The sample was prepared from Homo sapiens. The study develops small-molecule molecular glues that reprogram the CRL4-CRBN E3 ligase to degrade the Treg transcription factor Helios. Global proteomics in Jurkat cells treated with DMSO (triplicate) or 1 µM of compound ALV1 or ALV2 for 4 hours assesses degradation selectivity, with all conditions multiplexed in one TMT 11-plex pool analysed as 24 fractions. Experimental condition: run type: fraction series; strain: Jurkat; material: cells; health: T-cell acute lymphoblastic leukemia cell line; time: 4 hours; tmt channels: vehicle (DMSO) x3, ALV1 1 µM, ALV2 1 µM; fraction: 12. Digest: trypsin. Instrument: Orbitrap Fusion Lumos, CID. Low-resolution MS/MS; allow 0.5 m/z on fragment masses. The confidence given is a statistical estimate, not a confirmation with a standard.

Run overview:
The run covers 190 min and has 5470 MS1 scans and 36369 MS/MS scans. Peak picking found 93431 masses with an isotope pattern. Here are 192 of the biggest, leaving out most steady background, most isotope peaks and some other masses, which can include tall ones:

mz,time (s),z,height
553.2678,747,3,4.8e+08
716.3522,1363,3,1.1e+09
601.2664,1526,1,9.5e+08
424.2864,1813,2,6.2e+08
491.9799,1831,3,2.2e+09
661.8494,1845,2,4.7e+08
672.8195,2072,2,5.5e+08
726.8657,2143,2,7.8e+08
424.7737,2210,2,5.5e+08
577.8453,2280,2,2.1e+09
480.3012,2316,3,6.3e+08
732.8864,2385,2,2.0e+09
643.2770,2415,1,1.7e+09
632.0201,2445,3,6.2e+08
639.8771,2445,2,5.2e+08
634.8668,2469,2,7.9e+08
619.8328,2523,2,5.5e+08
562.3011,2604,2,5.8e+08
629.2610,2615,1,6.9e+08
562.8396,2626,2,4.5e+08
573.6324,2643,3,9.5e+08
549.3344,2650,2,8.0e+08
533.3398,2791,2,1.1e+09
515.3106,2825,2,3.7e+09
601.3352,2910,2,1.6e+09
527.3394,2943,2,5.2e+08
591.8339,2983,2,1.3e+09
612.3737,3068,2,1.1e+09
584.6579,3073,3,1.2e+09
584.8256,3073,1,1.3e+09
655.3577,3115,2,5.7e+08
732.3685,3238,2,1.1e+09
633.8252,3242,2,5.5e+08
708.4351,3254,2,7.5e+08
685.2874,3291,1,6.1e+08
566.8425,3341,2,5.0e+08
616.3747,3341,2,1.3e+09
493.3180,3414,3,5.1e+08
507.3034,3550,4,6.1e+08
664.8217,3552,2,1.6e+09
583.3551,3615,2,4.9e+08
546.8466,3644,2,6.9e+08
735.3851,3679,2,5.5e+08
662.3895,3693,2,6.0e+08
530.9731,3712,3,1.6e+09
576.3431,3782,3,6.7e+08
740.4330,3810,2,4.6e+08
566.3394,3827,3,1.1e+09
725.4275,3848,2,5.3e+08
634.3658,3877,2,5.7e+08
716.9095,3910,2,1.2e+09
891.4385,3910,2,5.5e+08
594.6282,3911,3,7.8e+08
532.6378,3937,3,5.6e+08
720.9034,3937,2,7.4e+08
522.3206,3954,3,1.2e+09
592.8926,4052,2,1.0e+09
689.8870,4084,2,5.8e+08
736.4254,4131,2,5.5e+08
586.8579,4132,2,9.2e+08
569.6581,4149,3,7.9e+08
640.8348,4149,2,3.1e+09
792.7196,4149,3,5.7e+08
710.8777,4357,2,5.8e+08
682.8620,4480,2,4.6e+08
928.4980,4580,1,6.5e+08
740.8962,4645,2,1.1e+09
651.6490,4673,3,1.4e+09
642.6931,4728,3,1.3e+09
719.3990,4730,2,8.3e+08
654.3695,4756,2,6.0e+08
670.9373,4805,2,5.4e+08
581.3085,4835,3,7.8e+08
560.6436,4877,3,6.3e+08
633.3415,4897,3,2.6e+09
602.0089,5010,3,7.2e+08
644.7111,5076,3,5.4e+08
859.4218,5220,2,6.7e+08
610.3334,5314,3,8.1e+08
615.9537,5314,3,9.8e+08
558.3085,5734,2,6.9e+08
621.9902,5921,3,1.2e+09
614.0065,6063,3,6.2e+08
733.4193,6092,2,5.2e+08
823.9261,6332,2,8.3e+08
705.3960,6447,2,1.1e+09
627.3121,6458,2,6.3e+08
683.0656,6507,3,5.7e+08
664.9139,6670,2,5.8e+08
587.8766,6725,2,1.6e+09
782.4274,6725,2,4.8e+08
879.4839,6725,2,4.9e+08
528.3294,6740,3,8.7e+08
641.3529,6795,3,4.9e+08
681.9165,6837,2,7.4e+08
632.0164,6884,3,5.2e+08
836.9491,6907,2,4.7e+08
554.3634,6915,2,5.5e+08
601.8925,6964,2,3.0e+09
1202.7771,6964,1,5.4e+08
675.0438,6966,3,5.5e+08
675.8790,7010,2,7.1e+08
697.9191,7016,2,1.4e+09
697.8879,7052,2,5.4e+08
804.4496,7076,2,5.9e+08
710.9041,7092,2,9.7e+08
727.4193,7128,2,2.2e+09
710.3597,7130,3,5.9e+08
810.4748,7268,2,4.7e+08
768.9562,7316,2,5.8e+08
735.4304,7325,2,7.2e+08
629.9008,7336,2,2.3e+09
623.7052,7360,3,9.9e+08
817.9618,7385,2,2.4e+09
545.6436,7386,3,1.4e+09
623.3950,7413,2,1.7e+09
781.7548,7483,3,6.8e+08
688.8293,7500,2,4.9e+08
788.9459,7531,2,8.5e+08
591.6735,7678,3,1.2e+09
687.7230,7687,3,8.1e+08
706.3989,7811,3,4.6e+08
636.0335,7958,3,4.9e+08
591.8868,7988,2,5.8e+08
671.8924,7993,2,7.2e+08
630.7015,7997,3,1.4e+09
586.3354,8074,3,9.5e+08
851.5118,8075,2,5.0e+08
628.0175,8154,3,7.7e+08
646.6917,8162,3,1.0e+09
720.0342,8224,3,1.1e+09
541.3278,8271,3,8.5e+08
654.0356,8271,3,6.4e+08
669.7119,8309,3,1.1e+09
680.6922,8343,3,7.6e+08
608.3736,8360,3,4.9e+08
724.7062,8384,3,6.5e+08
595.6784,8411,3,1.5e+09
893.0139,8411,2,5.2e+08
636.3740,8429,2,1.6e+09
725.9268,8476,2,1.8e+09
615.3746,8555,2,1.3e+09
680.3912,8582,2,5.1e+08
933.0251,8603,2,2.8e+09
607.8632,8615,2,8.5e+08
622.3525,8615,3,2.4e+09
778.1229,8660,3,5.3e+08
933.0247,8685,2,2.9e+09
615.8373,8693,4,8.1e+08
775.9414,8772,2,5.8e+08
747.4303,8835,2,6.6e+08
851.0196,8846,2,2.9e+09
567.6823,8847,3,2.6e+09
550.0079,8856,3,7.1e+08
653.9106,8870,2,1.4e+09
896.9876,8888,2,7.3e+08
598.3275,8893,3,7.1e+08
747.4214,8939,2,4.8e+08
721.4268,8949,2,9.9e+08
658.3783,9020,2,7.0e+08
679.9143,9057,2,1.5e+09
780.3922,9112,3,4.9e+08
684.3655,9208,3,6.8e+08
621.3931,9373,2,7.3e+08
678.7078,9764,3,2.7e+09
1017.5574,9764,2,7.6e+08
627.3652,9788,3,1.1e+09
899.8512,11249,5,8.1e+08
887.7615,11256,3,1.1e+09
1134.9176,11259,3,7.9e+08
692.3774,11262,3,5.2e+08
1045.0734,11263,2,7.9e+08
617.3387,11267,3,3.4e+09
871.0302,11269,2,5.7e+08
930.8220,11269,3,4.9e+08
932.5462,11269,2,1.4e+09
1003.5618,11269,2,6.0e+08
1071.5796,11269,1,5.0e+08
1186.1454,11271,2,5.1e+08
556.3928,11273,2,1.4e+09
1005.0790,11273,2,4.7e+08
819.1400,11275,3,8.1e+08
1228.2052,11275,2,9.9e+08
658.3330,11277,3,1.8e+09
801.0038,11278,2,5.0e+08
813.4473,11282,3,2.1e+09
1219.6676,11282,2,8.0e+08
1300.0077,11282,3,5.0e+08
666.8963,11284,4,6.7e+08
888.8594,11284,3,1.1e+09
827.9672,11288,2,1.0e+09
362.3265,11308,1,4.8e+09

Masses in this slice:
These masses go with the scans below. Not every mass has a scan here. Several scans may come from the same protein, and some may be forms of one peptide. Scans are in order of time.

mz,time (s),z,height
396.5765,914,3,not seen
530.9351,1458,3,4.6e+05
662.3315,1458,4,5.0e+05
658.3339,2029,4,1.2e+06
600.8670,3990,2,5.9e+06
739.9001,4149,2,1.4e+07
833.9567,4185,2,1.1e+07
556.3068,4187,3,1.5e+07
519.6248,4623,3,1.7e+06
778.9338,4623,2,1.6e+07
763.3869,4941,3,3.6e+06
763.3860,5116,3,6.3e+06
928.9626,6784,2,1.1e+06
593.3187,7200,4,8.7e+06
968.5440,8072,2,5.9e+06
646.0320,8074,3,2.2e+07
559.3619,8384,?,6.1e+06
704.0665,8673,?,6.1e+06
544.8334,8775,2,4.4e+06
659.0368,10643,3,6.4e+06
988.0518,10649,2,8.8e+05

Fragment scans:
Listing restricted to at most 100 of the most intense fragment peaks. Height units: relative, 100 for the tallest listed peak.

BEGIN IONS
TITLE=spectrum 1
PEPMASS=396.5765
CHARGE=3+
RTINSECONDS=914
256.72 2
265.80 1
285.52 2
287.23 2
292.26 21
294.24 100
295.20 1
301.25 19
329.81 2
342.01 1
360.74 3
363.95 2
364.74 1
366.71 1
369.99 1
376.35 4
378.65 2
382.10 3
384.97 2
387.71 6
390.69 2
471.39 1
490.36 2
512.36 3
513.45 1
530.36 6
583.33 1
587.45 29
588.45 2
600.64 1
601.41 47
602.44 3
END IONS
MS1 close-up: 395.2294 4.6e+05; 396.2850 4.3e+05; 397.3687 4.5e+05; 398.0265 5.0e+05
Fragment matches: 292.26: b4-H2O 2+ | 294.24: y3 2+ | 301.25: b1 or b4 2+ | 329.81: y4 2+ | 376.35: y1 | 512.36: b3-H2O | 513.45: b3-H2O M+1 | 530.36: b3 | 587.45: y3 | 588.45: y3 M+1 | 601.41: b4 | 602.44: b4 M+1
Match: (tmt)-AQTAPNK(tmt) (confidence 0.98)
Source protein: Alanine--tRNA ligase, cytoplasmic (AARS1, P49588)

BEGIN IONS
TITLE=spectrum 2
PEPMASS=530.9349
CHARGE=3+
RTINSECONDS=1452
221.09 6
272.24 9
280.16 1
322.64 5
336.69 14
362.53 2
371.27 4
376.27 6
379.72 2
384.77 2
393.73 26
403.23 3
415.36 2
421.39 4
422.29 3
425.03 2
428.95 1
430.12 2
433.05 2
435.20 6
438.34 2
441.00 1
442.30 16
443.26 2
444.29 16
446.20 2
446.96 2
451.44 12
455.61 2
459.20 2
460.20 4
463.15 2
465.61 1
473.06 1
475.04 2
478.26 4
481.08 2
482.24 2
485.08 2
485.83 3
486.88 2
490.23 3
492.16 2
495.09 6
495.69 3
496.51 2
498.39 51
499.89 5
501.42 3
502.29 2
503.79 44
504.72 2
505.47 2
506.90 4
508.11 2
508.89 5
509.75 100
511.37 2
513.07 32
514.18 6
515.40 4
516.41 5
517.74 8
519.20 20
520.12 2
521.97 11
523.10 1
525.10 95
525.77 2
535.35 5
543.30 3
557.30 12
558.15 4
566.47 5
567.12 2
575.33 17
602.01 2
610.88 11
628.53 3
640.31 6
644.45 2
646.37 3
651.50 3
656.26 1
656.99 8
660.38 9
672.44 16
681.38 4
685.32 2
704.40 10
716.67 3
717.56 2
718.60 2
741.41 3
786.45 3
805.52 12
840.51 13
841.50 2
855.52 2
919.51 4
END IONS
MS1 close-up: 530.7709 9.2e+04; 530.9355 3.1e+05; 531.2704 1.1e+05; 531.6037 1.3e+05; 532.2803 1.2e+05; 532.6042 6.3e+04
Fragment matches: 272.24: y2 | 336.69: b4 2+ | 371.27: y3 | 393.73: b5 2+ | 403.23: y7 2+ | 442.30: y4 | 443.26: y4 M+1 | 444.29: b6 2+ | 451.44: y8-H2O 2+ | 478.26: b2 | 525.10: precursor-H2O 3+ | 535.35: b3 | 557.30: y5 or y10 2+ | 575.33: b8 2+ | 610.88: b9 2+ | 660.38: b10 2+ | 672.44: b4 | 704.40: y6 | 786.45: b5 | 805.52: y7 | 919.51: y8
Match: (tmt)-TFGHNTM(ox)DAVPR (confidence 0.99)
Source protein: Solute carrier family 12 member 2 (SLC12A2, P55011)

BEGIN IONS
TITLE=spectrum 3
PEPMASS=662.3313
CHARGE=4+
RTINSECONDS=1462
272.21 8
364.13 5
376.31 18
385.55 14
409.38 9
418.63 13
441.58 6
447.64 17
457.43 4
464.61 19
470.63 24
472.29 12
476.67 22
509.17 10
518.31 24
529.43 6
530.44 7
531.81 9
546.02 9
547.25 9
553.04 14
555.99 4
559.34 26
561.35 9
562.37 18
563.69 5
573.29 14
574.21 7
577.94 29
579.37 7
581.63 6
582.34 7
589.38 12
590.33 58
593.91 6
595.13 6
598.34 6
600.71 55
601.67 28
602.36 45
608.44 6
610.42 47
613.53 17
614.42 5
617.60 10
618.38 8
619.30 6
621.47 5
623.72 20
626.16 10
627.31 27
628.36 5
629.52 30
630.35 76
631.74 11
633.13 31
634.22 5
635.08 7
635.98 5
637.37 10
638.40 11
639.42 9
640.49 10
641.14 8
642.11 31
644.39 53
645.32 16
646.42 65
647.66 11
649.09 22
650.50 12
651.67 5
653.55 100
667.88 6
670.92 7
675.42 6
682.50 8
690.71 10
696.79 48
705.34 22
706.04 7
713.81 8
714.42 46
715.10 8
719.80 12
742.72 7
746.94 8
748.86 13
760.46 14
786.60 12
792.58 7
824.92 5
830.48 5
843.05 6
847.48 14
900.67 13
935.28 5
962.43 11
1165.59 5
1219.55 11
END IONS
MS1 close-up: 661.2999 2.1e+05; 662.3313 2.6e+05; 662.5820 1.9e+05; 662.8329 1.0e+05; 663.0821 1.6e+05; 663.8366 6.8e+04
Fragment matches: 272.21: y2 | 472.29: y4 | 509.17: b10 3+ or b5 2+ | 559.34: y5 | 577.94: b6 2+ | 600.71: b12 3+ | 610.42: y11 2+ | 627.31: b7 2+ or b2-NH3 | 644.39: b2 | 645.32: b2 M+1 | 646.42: y6 | 653.55: y12 2+ | 670.92: b8 2+ | 714.42: b9 2+ | 746.94: y14 2+ | 760.46: y7 | 830.48: y8-NH3 | 843.05: b11 2+ | 847.48: y8 | 900.67: b12 2+ | 962.43: y9 | 1219.55: y11
Match: (tmt)-GK(tmt)PM(ox)EHVSSPC(cam)DSNSSSLPR (confidence 0.99)
Source protein: PWWP domain-containing DNA repair factor 3A (PWWP3A, Q2TAK8)

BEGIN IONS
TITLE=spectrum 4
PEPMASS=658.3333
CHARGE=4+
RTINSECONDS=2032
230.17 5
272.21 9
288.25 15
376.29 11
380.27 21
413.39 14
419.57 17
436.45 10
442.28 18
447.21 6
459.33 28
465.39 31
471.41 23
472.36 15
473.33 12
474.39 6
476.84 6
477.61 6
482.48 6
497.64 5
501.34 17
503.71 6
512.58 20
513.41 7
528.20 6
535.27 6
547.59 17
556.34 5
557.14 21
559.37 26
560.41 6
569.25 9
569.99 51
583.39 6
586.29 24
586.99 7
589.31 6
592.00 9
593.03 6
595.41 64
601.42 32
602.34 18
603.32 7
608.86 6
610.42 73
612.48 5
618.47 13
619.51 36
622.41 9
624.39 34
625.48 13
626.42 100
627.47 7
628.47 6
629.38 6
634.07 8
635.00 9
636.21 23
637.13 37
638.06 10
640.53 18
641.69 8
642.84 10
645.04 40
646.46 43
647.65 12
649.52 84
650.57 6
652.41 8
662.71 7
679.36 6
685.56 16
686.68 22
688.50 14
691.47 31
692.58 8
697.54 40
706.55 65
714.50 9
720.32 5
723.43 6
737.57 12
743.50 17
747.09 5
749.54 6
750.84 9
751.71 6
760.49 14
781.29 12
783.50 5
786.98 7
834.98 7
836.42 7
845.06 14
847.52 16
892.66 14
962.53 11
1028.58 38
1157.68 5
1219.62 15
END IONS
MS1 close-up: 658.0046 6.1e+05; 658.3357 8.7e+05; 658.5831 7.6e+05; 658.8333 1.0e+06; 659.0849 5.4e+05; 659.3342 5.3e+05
Relative to scan 3, the neutral mass is about 15.99 Da lighter. Recurring here: scan 3's y2, y5, y6, y7, y8, y9, y11 2+ and y14 2+. Moved by the same mass, divided by the ion's charge: scan 3's b6 2+ to 569.99, b9 2+ to 706.55, b11 2+ to 834.98, b12 2+ to 892.66, b12 3+ to 595.41.
Fragment matches: 272.21: y2 | 501.34: b5 2+ | 557.14: b11 3+ | 559.37: y5 | 560.41: y5 M+1 | 569.99: b6 2+ | 595.41: b12 3+ | 610.42: y11 2+ | 619.51: b7 2+ | 624.39: b13 3+ | 626.42: b2-H2O | 646.46: y6 | 647.65: y6 M+1 | 691.47: b15 3+ | 697.54: y13 2+ | 706.55: b9 2+ | 723.43: b3-H2O | 747.09: y14 2+ | 760.49: y7 | 834.98: b11 2+ | 847.52: y8 | 892.66: b12 2+ | 962.53: y9 | 1219.62: y11 or b7-H2O
Match: (tmt)-GK(tmt)PMEHVSSPC(cam)DSNSSSLPR (confidence 0.99)
Source protein: PWWP domain-containing DNA repair factor 3A (PWWP3A, Q2TAK8)

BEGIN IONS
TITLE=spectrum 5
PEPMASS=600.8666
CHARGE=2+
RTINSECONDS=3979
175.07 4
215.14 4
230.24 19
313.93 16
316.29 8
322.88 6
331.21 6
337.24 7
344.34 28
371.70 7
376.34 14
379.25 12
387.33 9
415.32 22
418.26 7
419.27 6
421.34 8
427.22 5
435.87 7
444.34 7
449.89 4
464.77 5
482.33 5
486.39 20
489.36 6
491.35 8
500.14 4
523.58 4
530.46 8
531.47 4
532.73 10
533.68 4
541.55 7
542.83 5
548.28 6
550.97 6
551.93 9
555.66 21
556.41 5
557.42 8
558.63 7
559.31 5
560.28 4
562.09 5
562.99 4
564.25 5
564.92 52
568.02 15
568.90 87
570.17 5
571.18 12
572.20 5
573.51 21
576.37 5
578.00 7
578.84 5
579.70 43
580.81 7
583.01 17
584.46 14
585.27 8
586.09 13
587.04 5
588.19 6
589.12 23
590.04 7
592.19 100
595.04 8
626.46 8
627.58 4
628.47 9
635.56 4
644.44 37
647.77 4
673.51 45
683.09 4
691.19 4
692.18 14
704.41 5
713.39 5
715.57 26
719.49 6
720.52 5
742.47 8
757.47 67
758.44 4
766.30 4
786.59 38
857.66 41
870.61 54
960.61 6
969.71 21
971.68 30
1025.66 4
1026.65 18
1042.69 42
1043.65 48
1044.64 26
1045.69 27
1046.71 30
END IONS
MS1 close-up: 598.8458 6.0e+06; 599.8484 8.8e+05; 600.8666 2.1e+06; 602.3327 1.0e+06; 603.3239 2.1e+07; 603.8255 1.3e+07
Fragment matches: 316.29: a1 | 331.21: y3 | 344.34: b1 | 387.33: a2 | 415.32: b2 | 444.34: y4 | 486.39: b3 | 556.41: b4-NH3 | 557.42: y5 | 573.51: b4 | 592.19: precursor-H2O 2+ | 626.46: b5-H2O | 627.58: b5-H2O M+1 | 628.47: y6 | 644.44: b5 | 715.57: y7 | 757.47: b6 | 758.44: b6 M+1 | 786.59: y8 | 857.66: y9 | 870.61: b7 | 969.71: b8 | 1026.65: b9
Match: (tmt)-NAASALLVGR (confidence 0.99)
Source protein: GATOR2 complex protein WDR59 (WDR59, Q6PJI9)

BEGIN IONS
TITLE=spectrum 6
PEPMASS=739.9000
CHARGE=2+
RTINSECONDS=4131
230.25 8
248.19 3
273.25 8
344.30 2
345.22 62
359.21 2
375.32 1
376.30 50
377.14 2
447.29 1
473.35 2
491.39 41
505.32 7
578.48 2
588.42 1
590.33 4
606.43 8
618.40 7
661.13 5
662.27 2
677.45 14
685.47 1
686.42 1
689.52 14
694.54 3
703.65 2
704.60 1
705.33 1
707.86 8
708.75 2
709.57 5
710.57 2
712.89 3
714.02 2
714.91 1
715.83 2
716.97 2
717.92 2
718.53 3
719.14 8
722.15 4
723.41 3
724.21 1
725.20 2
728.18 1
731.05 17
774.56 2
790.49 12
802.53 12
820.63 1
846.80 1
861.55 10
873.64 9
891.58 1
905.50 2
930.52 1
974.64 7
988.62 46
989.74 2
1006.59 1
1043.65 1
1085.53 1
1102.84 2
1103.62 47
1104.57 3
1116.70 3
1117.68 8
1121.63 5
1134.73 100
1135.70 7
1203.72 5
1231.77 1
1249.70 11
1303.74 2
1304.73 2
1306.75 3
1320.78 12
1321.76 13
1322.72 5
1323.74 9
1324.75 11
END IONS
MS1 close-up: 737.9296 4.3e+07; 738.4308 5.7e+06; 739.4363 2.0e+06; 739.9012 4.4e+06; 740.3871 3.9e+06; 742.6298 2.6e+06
Fragment matches: 345.22: b1 | 376.30: y1 | 377.14: y1 M+1 | 491.39: y2 | 505.32: b2 | 590.33: a3 | 606.43: y3 | 618.40: b3 | 677.45: y4 | 689.52: b4 | 731.05: precursor-H2O 2+ | 790.49: y5 | 802.53: b5 | 861.55: y6 | 873.64: b6 | 974.64: y7 | 988.62: b7 | 989.74: b7 M+1 | 1103.62: b8 | 1104.57: b8 M+1 | 1116.70: y8-H2O | 1117.68: y8-NH3 | 1134.73: y8 | 1135.70: y8 M+1
Match: (tmt)-N(deam)C(cam)LALADDK(tmt) (confidence 0.99)
Source protein: Core histone macro-H2A.1 (MACROH2A1, O75367)

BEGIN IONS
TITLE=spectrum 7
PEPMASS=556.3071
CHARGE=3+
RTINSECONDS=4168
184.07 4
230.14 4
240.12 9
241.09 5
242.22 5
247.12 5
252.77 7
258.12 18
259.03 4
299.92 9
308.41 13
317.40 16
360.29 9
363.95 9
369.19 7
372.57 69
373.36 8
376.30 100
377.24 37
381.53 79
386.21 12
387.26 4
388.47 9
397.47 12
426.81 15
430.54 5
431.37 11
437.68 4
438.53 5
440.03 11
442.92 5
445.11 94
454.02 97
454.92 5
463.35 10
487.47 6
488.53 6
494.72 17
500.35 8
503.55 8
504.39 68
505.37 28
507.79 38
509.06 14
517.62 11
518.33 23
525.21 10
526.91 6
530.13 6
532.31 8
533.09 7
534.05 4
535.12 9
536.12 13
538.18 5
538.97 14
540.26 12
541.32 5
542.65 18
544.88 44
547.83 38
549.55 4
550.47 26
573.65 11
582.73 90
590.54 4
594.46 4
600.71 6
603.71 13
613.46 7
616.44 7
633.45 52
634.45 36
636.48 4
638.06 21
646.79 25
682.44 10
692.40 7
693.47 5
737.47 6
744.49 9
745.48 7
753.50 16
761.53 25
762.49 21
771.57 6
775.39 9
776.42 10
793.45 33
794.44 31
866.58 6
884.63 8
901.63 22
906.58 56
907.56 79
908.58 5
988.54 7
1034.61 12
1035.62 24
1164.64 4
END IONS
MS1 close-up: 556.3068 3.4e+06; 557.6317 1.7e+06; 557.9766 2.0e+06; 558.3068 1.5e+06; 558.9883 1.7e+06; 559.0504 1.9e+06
Fragment matches: 252.77: y2 2+ | 317.40: y3 2+ | 376.30: y1 | 381.53: y4 2+ | 388.47: b5-H2O 2+ | 397.47: b5 2+ | 454.02: b6 2+ | 504.39: y2 | 505.37: y2 M+1 | 509.06: b7-H2O 2+ | 550.47: precursor-H2O 3+ | 582.73: b8 2+ | 616.44: y3-NH3 | 633.45: y3 | 692.40: b4 | 744.49: y4-NH3 | 761.53: y4 | 775.39: b5-H2O | 793.45: b5 | 906.58: b6 | 1034.61: b7
Match: (tmt)-EAFDTIQEQK(tmt) (confidence 0.99)
Source protein: Spindle assembly abnormal protein 6 homolog (SASS6, Q6UVJ0)

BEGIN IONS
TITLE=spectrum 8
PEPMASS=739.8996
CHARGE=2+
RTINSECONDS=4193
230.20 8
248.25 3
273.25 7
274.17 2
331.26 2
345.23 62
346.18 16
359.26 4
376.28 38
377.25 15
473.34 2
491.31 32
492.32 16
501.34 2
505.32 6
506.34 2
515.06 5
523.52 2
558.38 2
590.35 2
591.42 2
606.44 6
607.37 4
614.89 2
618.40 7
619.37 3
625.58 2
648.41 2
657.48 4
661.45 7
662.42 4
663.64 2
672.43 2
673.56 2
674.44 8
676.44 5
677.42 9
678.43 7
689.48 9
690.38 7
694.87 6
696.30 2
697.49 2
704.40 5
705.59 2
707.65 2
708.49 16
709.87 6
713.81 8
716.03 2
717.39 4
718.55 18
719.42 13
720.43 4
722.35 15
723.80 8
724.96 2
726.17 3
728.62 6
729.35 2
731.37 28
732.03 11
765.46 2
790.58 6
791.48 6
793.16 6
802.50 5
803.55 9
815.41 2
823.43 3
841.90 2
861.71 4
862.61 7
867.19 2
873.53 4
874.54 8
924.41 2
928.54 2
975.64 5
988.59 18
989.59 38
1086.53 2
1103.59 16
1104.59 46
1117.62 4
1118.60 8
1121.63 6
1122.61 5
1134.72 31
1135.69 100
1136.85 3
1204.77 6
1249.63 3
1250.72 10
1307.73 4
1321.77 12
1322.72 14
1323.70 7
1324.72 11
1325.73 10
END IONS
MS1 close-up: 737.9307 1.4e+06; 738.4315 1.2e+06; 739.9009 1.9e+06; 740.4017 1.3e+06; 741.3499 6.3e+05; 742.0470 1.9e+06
Same precursor as scan 6. Recurring here: that scan's b7, b8, y1, y2, y3, y4, y5 and y8.
Fragment matches: 345.23: b1 | 359.26: y1-NH3 | 376.28: y1 | 491.31: y2 | 505.32: b2 | 506.34: b2 M+1 | 590.35: a3 | 606.44: y3 | 618.40: b3 | 619.37: b3 M+1 | 661.45: a4 | 672.43: b4-NH3 | 677.42: y4 | 689.48: b4 | 790.58: y5 | 802.50: b5 | 873.53: b6 | 988.59: b7 | 1086.53: b8-NH3 | 1103.59: b8 | 1117.62: y8-NH3 | 1134.72: y8
Match: (tmt)-N(deam)C(cam)LALADDK(tmt) (confidence 0.99)
Source protein: Core histone macro-H2A.1 (MACROH2A1, O75367)

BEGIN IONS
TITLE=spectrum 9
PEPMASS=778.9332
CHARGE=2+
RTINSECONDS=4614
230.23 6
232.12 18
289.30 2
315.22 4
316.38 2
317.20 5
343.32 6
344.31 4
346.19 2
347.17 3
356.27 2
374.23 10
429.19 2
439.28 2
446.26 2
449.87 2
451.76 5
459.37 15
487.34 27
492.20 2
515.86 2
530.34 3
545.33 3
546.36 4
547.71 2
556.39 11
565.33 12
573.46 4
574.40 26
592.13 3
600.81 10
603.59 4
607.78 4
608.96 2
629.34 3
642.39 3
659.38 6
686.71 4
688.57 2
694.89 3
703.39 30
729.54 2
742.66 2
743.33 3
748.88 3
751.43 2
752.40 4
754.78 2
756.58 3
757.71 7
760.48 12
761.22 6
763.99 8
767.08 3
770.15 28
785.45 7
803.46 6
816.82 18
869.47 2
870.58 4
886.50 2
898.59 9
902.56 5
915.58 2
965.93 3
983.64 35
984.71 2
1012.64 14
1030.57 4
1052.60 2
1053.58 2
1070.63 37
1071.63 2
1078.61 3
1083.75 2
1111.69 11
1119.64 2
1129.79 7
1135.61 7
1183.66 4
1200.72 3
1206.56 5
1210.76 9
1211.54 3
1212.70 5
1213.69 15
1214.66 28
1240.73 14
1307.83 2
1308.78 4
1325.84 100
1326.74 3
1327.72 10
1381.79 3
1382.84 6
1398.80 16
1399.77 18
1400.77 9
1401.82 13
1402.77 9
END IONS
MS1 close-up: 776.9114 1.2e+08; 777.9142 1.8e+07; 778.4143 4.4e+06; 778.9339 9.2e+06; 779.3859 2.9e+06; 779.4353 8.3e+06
Fragment matches: 232.12: y2 | 289.30: a1 | 317.20: b1 | 347.17: y3 | 356.27: b2-H2O | 374.23: b2 | 429.19: y4-NH3 | 446.26: y4 | 459.37: a3 | 487.34: b3 | 545.33: y5 | 546.36: a4 | 556.39: b4-H2O | 574.40: b4 | 642.39: y6-NH3 | 659.38: y6 | 770.15: precursor-H2O 2+ | 785.45: b6 | 870.58: a7 | 886.50: y8 | 898.59: b7 | 983.64: y9 | 1012.64: b8 | 1052.60: y10-H2O | 1070.63: y10 | 1071.63: y10 M+1 | 1111.69: b9 | 1183.66: y11 | 1210.76: b10 | 1240.73: y12 | 1307.83: b11-H2O | 1308.78: b11-NH3 | 1325.84: b11 | 1326.74: b11 M+1 | 1382.84: b12
Match: (tmt)-SGISPNLNVVDGR (confidence 0.99)
Source protein: Spindle assembly abnormal protein 6 homolog (SASS6, Q6UVJ0)

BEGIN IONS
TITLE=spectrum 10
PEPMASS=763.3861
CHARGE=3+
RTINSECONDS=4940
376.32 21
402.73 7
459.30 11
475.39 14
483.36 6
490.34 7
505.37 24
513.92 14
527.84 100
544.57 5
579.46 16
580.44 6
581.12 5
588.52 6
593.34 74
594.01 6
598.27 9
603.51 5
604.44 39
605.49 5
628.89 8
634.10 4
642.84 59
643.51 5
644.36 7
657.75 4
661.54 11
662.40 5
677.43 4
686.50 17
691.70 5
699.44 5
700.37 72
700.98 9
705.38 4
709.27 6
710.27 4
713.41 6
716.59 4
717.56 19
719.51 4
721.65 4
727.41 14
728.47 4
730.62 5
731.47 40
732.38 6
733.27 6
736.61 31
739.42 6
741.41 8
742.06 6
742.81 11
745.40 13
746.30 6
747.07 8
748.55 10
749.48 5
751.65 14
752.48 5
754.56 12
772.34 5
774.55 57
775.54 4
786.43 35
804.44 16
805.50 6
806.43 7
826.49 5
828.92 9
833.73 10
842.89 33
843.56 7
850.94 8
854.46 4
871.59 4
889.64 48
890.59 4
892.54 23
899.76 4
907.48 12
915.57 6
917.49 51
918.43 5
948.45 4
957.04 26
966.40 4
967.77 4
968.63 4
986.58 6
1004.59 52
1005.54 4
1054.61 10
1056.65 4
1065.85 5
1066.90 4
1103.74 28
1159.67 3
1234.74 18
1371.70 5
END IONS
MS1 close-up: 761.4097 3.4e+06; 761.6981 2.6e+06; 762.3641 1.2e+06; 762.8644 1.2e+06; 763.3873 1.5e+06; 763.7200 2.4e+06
Fragment matches: 376.32: y1 | 459.30: b2 | 505.37: y2 | 527.84: b7 2+ | 593.34: b8 2+ | 604.44: y3 | 605.49: y3 M+1 | 642.84: b9 2+ | 644.36: b4 | 686.50: y10 2+ | 700.37: b10 2+ | 717.56: y4 | 742.81: y11 2+ | 774.55: y5 | 775.54: y5 M+1 | 786.43: b12 2+ or b5-H2O | 804.44: b5 | 805.50: b5 M+1 | 842.89: b13 2+ | 889.64: y6 | 890.59: y6 M+1 | 892.54: b14 2+ | 915.57: y14 2+ | 917.49: b6 | 918.43: b6 M+1 | 957.04: b15 2+ | 986.58: y7-H2O | 1004.59: y7 | 1005.54: y7 M+1 | 1054.61: b7 | 1103.74: y8 | 1234.74: y9
Match: (tmt)-NDANC(cam)IHMVDN(deam)GIVEK(tmt) (confidence 0.99)
Source protein: Rap1 GTPase-GDP dissociation stimulator 1 (RAP1GDS1, P52306)

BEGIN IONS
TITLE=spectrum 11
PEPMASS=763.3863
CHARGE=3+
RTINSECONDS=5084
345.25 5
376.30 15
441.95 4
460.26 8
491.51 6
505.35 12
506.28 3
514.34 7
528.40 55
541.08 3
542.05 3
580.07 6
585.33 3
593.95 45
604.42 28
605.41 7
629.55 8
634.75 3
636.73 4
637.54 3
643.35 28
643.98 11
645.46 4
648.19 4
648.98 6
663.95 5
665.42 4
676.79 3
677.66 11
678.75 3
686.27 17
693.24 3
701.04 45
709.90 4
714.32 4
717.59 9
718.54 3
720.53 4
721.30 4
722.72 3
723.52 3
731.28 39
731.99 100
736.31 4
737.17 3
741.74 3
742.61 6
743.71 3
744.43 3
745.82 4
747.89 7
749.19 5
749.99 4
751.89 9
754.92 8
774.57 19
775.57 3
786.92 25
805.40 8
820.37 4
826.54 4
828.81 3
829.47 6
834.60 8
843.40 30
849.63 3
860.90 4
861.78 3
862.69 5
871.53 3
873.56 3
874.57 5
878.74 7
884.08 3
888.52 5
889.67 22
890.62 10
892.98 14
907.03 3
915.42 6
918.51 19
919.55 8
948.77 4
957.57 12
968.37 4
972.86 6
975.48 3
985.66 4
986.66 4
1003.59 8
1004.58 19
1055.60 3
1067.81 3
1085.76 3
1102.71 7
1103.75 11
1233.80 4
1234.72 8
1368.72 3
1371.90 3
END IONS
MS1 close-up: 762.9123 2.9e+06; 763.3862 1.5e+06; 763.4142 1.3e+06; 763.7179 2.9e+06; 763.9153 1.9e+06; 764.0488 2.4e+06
Same precursor as scan 10, but 2 min later. A modification may sit on another residue here, which would move the fragments between the two sites. Recurring here: scan 10's y1, y2, y3, y4, y5, y10 2+ and y11 2+.
Fragment matches: 345.25: b1 | 376.30: y1 | 460.26: b2 | 505.35: y2 | 506.28: y2 M+1 | 528.40: b7 2+ | 593.95: b8 2+ | 604.42: y3 | 605.41: y3 M+1 | 643.35: b9 2+ | 645.46: b4 | 686.27: y10 2+ | 701.04: b10 2+ | 717.59: y4 | 718.54: y4 M+1 | 742.61: y11 2+ | 774.57: y5 | 775.57: y5 M+1 | 805.40: b5 | 888.52: y6 | 918.51: b6 | 919.55: b6 M+1 | 1003.59: y7 | 1055.60: b7 | 1102.71: y8 | 1233.80: y9
Match: (tmt)-N(deam)DANC(cam)IHMVDNGIVEK(tmt) (confidence 0.75); else (tmt)-NDAN(deam)C(cam)IHMVDNGIVEK(tmt) (confidence 0.20)
Too few site-determining ions to place the modification firmly.
Source protein: Rap1 GTPase-GDP dissociation stimulator 1 (RAP1GDS1, P52306)

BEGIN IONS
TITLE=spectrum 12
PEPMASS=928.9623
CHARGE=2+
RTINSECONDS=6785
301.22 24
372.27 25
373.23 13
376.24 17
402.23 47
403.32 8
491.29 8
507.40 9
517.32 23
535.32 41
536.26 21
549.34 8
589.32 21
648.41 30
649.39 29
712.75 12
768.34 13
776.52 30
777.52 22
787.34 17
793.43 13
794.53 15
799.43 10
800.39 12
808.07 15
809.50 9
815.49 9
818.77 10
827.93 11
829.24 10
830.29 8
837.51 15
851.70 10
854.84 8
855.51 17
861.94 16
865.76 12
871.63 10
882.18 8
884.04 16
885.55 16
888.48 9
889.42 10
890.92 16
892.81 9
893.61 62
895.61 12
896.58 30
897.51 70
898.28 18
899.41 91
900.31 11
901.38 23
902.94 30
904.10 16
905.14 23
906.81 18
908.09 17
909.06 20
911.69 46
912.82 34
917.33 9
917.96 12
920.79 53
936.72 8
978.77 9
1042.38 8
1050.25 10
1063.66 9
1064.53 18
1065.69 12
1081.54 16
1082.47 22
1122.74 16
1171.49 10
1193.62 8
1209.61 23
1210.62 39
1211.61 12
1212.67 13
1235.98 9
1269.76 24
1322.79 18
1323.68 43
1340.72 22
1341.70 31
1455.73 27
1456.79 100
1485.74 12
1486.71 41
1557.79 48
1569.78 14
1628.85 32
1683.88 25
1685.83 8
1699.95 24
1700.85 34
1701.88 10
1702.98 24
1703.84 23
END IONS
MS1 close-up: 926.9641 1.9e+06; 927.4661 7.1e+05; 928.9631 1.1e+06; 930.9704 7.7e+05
Fragment matches: 301.22: b1 | 372.27: b2 | 402.23: y3 | 403.32: y3 M+1 | 507.40: a3 | 517.32: y4 or b3-H2O | 535.32: b3 | 648.41: b4 | 776.52: b5 | 793.43: y6 | 920.79: precursor-NH3 2+ | 1064.53: b7 | 1065.69: b7 M+1 | 1081.54: y8 | 1193.62: b8-H2O | 1209.61: y9 | 1323.68: b9-NH3 | 1340.72: b9 | 1455.73: b10 | 1485.74: y11
Match: (tmt)-AAYIQC(cam)QFEDLNR (confidence 0.99)
Source protein: Guanine nucleotide-binding protein G(i) subunit alpha-3 (GNAI3, P08754)

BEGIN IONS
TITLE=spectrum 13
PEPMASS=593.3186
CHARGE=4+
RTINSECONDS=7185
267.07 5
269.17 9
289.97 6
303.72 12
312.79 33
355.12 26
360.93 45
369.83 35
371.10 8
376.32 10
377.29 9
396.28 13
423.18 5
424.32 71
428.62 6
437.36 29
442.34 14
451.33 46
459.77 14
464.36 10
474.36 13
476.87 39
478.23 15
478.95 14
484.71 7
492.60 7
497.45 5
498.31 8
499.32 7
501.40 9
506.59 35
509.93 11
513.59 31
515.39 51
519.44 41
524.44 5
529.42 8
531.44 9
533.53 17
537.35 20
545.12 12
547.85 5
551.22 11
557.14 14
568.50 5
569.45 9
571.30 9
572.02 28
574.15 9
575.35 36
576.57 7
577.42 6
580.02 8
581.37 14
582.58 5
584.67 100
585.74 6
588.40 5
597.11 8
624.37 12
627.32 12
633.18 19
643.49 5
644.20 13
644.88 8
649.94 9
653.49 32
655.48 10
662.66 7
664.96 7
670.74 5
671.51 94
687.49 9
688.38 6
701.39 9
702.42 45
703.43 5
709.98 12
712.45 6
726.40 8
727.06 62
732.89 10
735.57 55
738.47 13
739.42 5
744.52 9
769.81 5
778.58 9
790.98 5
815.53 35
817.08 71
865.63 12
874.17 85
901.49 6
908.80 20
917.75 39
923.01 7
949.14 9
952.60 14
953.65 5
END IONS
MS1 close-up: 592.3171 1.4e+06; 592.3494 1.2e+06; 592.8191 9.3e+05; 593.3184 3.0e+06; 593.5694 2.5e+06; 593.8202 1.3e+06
Fragment matches: 312.79: b4 2+ | 369.83: b5 2+ | 396.28: a2 | 424.32: b2 | 451.33: b6 2+ | 474.36: y4 | 476.87: y8 2+ | 515.39: b7 2+ | 519.44: b11 3+ or b3-H2O | 533.53: y9 2+ | 537.35: b3 | 571.30: y5-NH3 | 588.40: y5 | 597.11: b8 2+ | 624.37: b4 | 653.49: b9 2+ | 671.51: y11 2+ | 702.42: y6 | 703.43: y6 M+1 | 709.98: b10 2+ | 735.57: y12 2+ | 738.47: b5 | 739.42: b5 M+1 | 778.58: b11 2+ | 815.53: y7 | 817.08: y13 2+ | 874.17: y14 2+ | 901.49: b6 | 917.75: y15 2+ | 949.14: b14 2+ | 952.60: y8 | 953.65: y8 M+1
Match: (tmt)-GHLSNYQYLLHLNNLADR (confidence 0.99)
Source protein: Protein FAN (NSMAF, Q92636)

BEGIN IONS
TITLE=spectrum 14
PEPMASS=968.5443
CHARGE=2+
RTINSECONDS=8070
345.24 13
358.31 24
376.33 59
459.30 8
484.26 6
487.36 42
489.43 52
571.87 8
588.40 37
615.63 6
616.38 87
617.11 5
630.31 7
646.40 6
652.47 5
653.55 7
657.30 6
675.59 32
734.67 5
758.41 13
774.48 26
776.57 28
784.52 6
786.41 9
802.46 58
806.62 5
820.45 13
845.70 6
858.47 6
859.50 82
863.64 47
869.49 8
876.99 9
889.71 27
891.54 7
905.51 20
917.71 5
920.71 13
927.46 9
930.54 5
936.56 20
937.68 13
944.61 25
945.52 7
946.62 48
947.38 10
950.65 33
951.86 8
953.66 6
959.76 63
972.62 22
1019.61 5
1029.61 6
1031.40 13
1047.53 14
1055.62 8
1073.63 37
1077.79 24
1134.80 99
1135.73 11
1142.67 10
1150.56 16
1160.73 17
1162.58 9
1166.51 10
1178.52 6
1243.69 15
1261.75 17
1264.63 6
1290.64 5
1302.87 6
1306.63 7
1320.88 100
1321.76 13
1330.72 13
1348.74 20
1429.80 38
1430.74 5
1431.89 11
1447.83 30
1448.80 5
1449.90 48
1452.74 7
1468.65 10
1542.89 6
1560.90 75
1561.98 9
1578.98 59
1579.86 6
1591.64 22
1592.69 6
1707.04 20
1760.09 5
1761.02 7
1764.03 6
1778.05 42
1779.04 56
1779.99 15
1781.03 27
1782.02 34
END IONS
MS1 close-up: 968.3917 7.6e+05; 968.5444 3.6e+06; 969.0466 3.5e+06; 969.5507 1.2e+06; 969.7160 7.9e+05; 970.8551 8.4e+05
Fragment matches: 358.31: b1 | 376.33: y1 | 459.30: a2 | 487.36: b2 | 489.43: y2 | 588.40: a3 | 616.38: b3 | 675.59: y4 | 774.48: a4 | 776.57: y5 | 784.52: b4-H2O | 802.46: b4 | 845.70: y6-H2O | 859.50: b5 | 863.64: y6 | 944.61: a6 | 959.76: precursor-H2O 2+ | 972.62: b6 | 1055.62: b7-H2O | 1073.63: b7 | 1077.79: y8 | 1134.80: y9 | 1135.73: y9 M+1 | 1142.67: b8-H2O | 1160.73: b8 | 1243.69: b9-H2O | 1261.75: b9 | 1302.87: y10-H2O | 1320.88: y10 | 1321.76: y10 M+1 | 1330.72: b10-H2O | 1348.74: b10 | 1429.80: b11-H2O | 1431.89: y11-H2O | 1447.83: b11 | 1448.80: b11 M+1 | 1449.90: y11 | 1542.89: b12-H2O | 1560.90: b12 | 1561.98: b12 M+1 | 1578.98: y12 | 1579.86: y12 M+1
Match: (tmt)-QEEWGLTSTSVLK(tmt) (confidence 0.99)
Source protein: R3H and coiled-coil domain-containing protein 1 (R3HCC1, Q9Y3T6)

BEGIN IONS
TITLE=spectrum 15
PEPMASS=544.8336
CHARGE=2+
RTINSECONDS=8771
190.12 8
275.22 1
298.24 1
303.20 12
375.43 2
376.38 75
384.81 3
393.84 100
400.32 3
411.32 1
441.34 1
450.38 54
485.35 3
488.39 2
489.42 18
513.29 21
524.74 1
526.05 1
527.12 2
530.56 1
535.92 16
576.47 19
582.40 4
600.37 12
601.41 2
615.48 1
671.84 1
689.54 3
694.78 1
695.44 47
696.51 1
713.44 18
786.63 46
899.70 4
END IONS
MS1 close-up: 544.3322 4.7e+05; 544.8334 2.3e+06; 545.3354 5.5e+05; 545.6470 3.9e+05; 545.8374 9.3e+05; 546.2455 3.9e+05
Fragment matches: 190.12: b1 | 275.22: a2 | 303.20: b2 | 376.38: y1 | 384.81: y5-H2O 2+ | 393.84: y5 2+ | 400.32: b3 | 450.38: y6 2+ | 485.35: a4 | 489.42: y2 | 513.29: b4 | 535.92: precursor-H2O 2+ | 576.47: y3 | 582.40: b5-H2O | 600.37: b5 | 601.41: b5 M+1 | 689.54: y4 | 695.44: b6-H2O | 696.51: b6-H2O M+1 | 713.44: b6 | 786.63: y5 | 899.70: y6
Match: (ac)-M(ox)LPLSIK(tmt) (confidence 0.99)
Source protein: Zinc transporter 7 (SLC30A7, Q8NEW0)

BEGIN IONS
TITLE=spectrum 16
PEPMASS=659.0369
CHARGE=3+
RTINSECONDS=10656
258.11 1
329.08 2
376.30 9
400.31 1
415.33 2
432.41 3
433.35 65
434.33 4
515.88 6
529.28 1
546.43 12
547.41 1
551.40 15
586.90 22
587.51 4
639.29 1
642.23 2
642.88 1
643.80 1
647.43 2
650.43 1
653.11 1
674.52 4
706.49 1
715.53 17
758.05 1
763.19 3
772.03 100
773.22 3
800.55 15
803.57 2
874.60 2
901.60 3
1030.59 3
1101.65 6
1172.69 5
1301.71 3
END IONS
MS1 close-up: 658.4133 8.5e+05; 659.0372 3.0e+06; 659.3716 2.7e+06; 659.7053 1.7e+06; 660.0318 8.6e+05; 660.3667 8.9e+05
Fragment matches: 376.30: y1 | 415.33: y2-H2O | 433.35: y2 | 434.33: y2 M+1 | 515.88: b7 2+ | 546.43: y3 | 547.41: y3 M+1 | 551.40: b8 2+ | 586.90: b9 2+ | 587.51: b3 | 674.52: y4 | 715.53: b11 2+ | 763.19: b12-H2O 2+ | 772.03: b12 2+ | 800.55: b13 2+ | 803.57: y5 | 874.60: y6 | 901.60: b6 | 1030.59: b7 | 1101.65: b8 | 1172.69: b9 | 1301.71: b10
Match: (tmt)-MLIDAQEAAEQLGK(tmt) (confidence 0.99)
Source protein: a variant or close relative of Rap1 GTPase-GDP dissociation stimulator 1 (RAP1GDS1, P52306)

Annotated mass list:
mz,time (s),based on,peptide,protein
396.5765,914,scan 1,(tmt)-AQTAPNK(tmt),AARS1
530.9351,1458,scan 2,(tmt)-TFGHNTM(ox)DAVPR,SLC12A2
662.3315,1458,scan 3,(tmt)-GK(tmt)PM(ox)EHVSSPC(cam)DSNSSSLPR,PWWP3A
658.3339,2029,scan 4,(tmt)-GK(tmt)PMEHVSSPC(cam)DSNSSSLPR,PWWP3A
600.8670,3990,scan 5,(tmt)-NAASALLVGR,WDR59
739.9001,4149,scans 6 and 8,(tmt)-N(deam)C(cam)LALADDK(tmt),MACROH2A1
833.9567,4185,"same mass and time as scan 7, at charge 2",(tmt)-EAFDTIQEQK(tmt),SASS6
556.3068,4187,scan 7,(tmt)-EAFDTIQEQK(tmt),SASS6
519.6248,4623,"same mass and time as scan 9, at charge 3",(tmt)-SGISPNLNVVDGR,SASS6
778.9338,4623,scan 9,(tmt)-SGISPNLNVVDGR,SASS6
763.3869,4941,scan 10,(tmt)-NDANC(cam)IHMVDN(deam)GIVEK(tmt),RAP1GDS1
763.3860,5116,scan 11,(tmt)-N(deam)DANC(cam)IHMVDNGIVEK(tmt) (site uncertain),RAP1GDS1
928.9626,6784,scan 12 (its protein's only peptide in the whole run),(tmt)-AAYIQC(cam)QFEDLNR,GNAI3 (rests on one peptide)
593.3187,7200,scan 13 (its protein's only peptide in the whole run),(tmt)-GHLSNYQYLLHLNNLADR,NSMAF (rests on one peptide)
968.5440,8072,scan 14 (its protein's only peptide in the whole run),(tmt)-QEEWGLTSTSVLK(tmt),R3HCC1 (rests on one peptide)
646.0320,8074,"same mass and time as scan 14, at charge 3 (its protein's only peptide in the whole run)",(tmt)-QEEWGLTSTSVLK(tmt),R3HCC1 (rests on one peptide)
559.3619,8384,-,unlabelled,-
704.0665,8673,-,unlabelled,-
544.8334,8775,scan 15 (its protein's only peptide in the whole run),(ac)-M(ox)LPLSIK(tmt),SLC30A7 (rests on one peptide)
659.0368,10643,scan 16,(tmt)-MLIDAQEAAEQLGK(tmt),a variant or close relative of RAP1GDS1
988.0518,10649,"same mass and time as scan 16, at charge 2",(tmt)-MLIDAQEAAEQLGK(tmt),a variant or close relative of RAP1GDS1

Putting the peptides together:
- Scans 7 and 9: 2 peptides of Spindle assembly abnormal protein 6 homolog (SASS6, Q6UVJ0). These scans cover residues 343-352 and 507-519 of its 657 residues.
- Scans 10, 11 and 16: 2 peptides of Rap1 GTPase-GDP dissociation stimulator 1 (RAP1GDS1, P52306) or of its close relatives.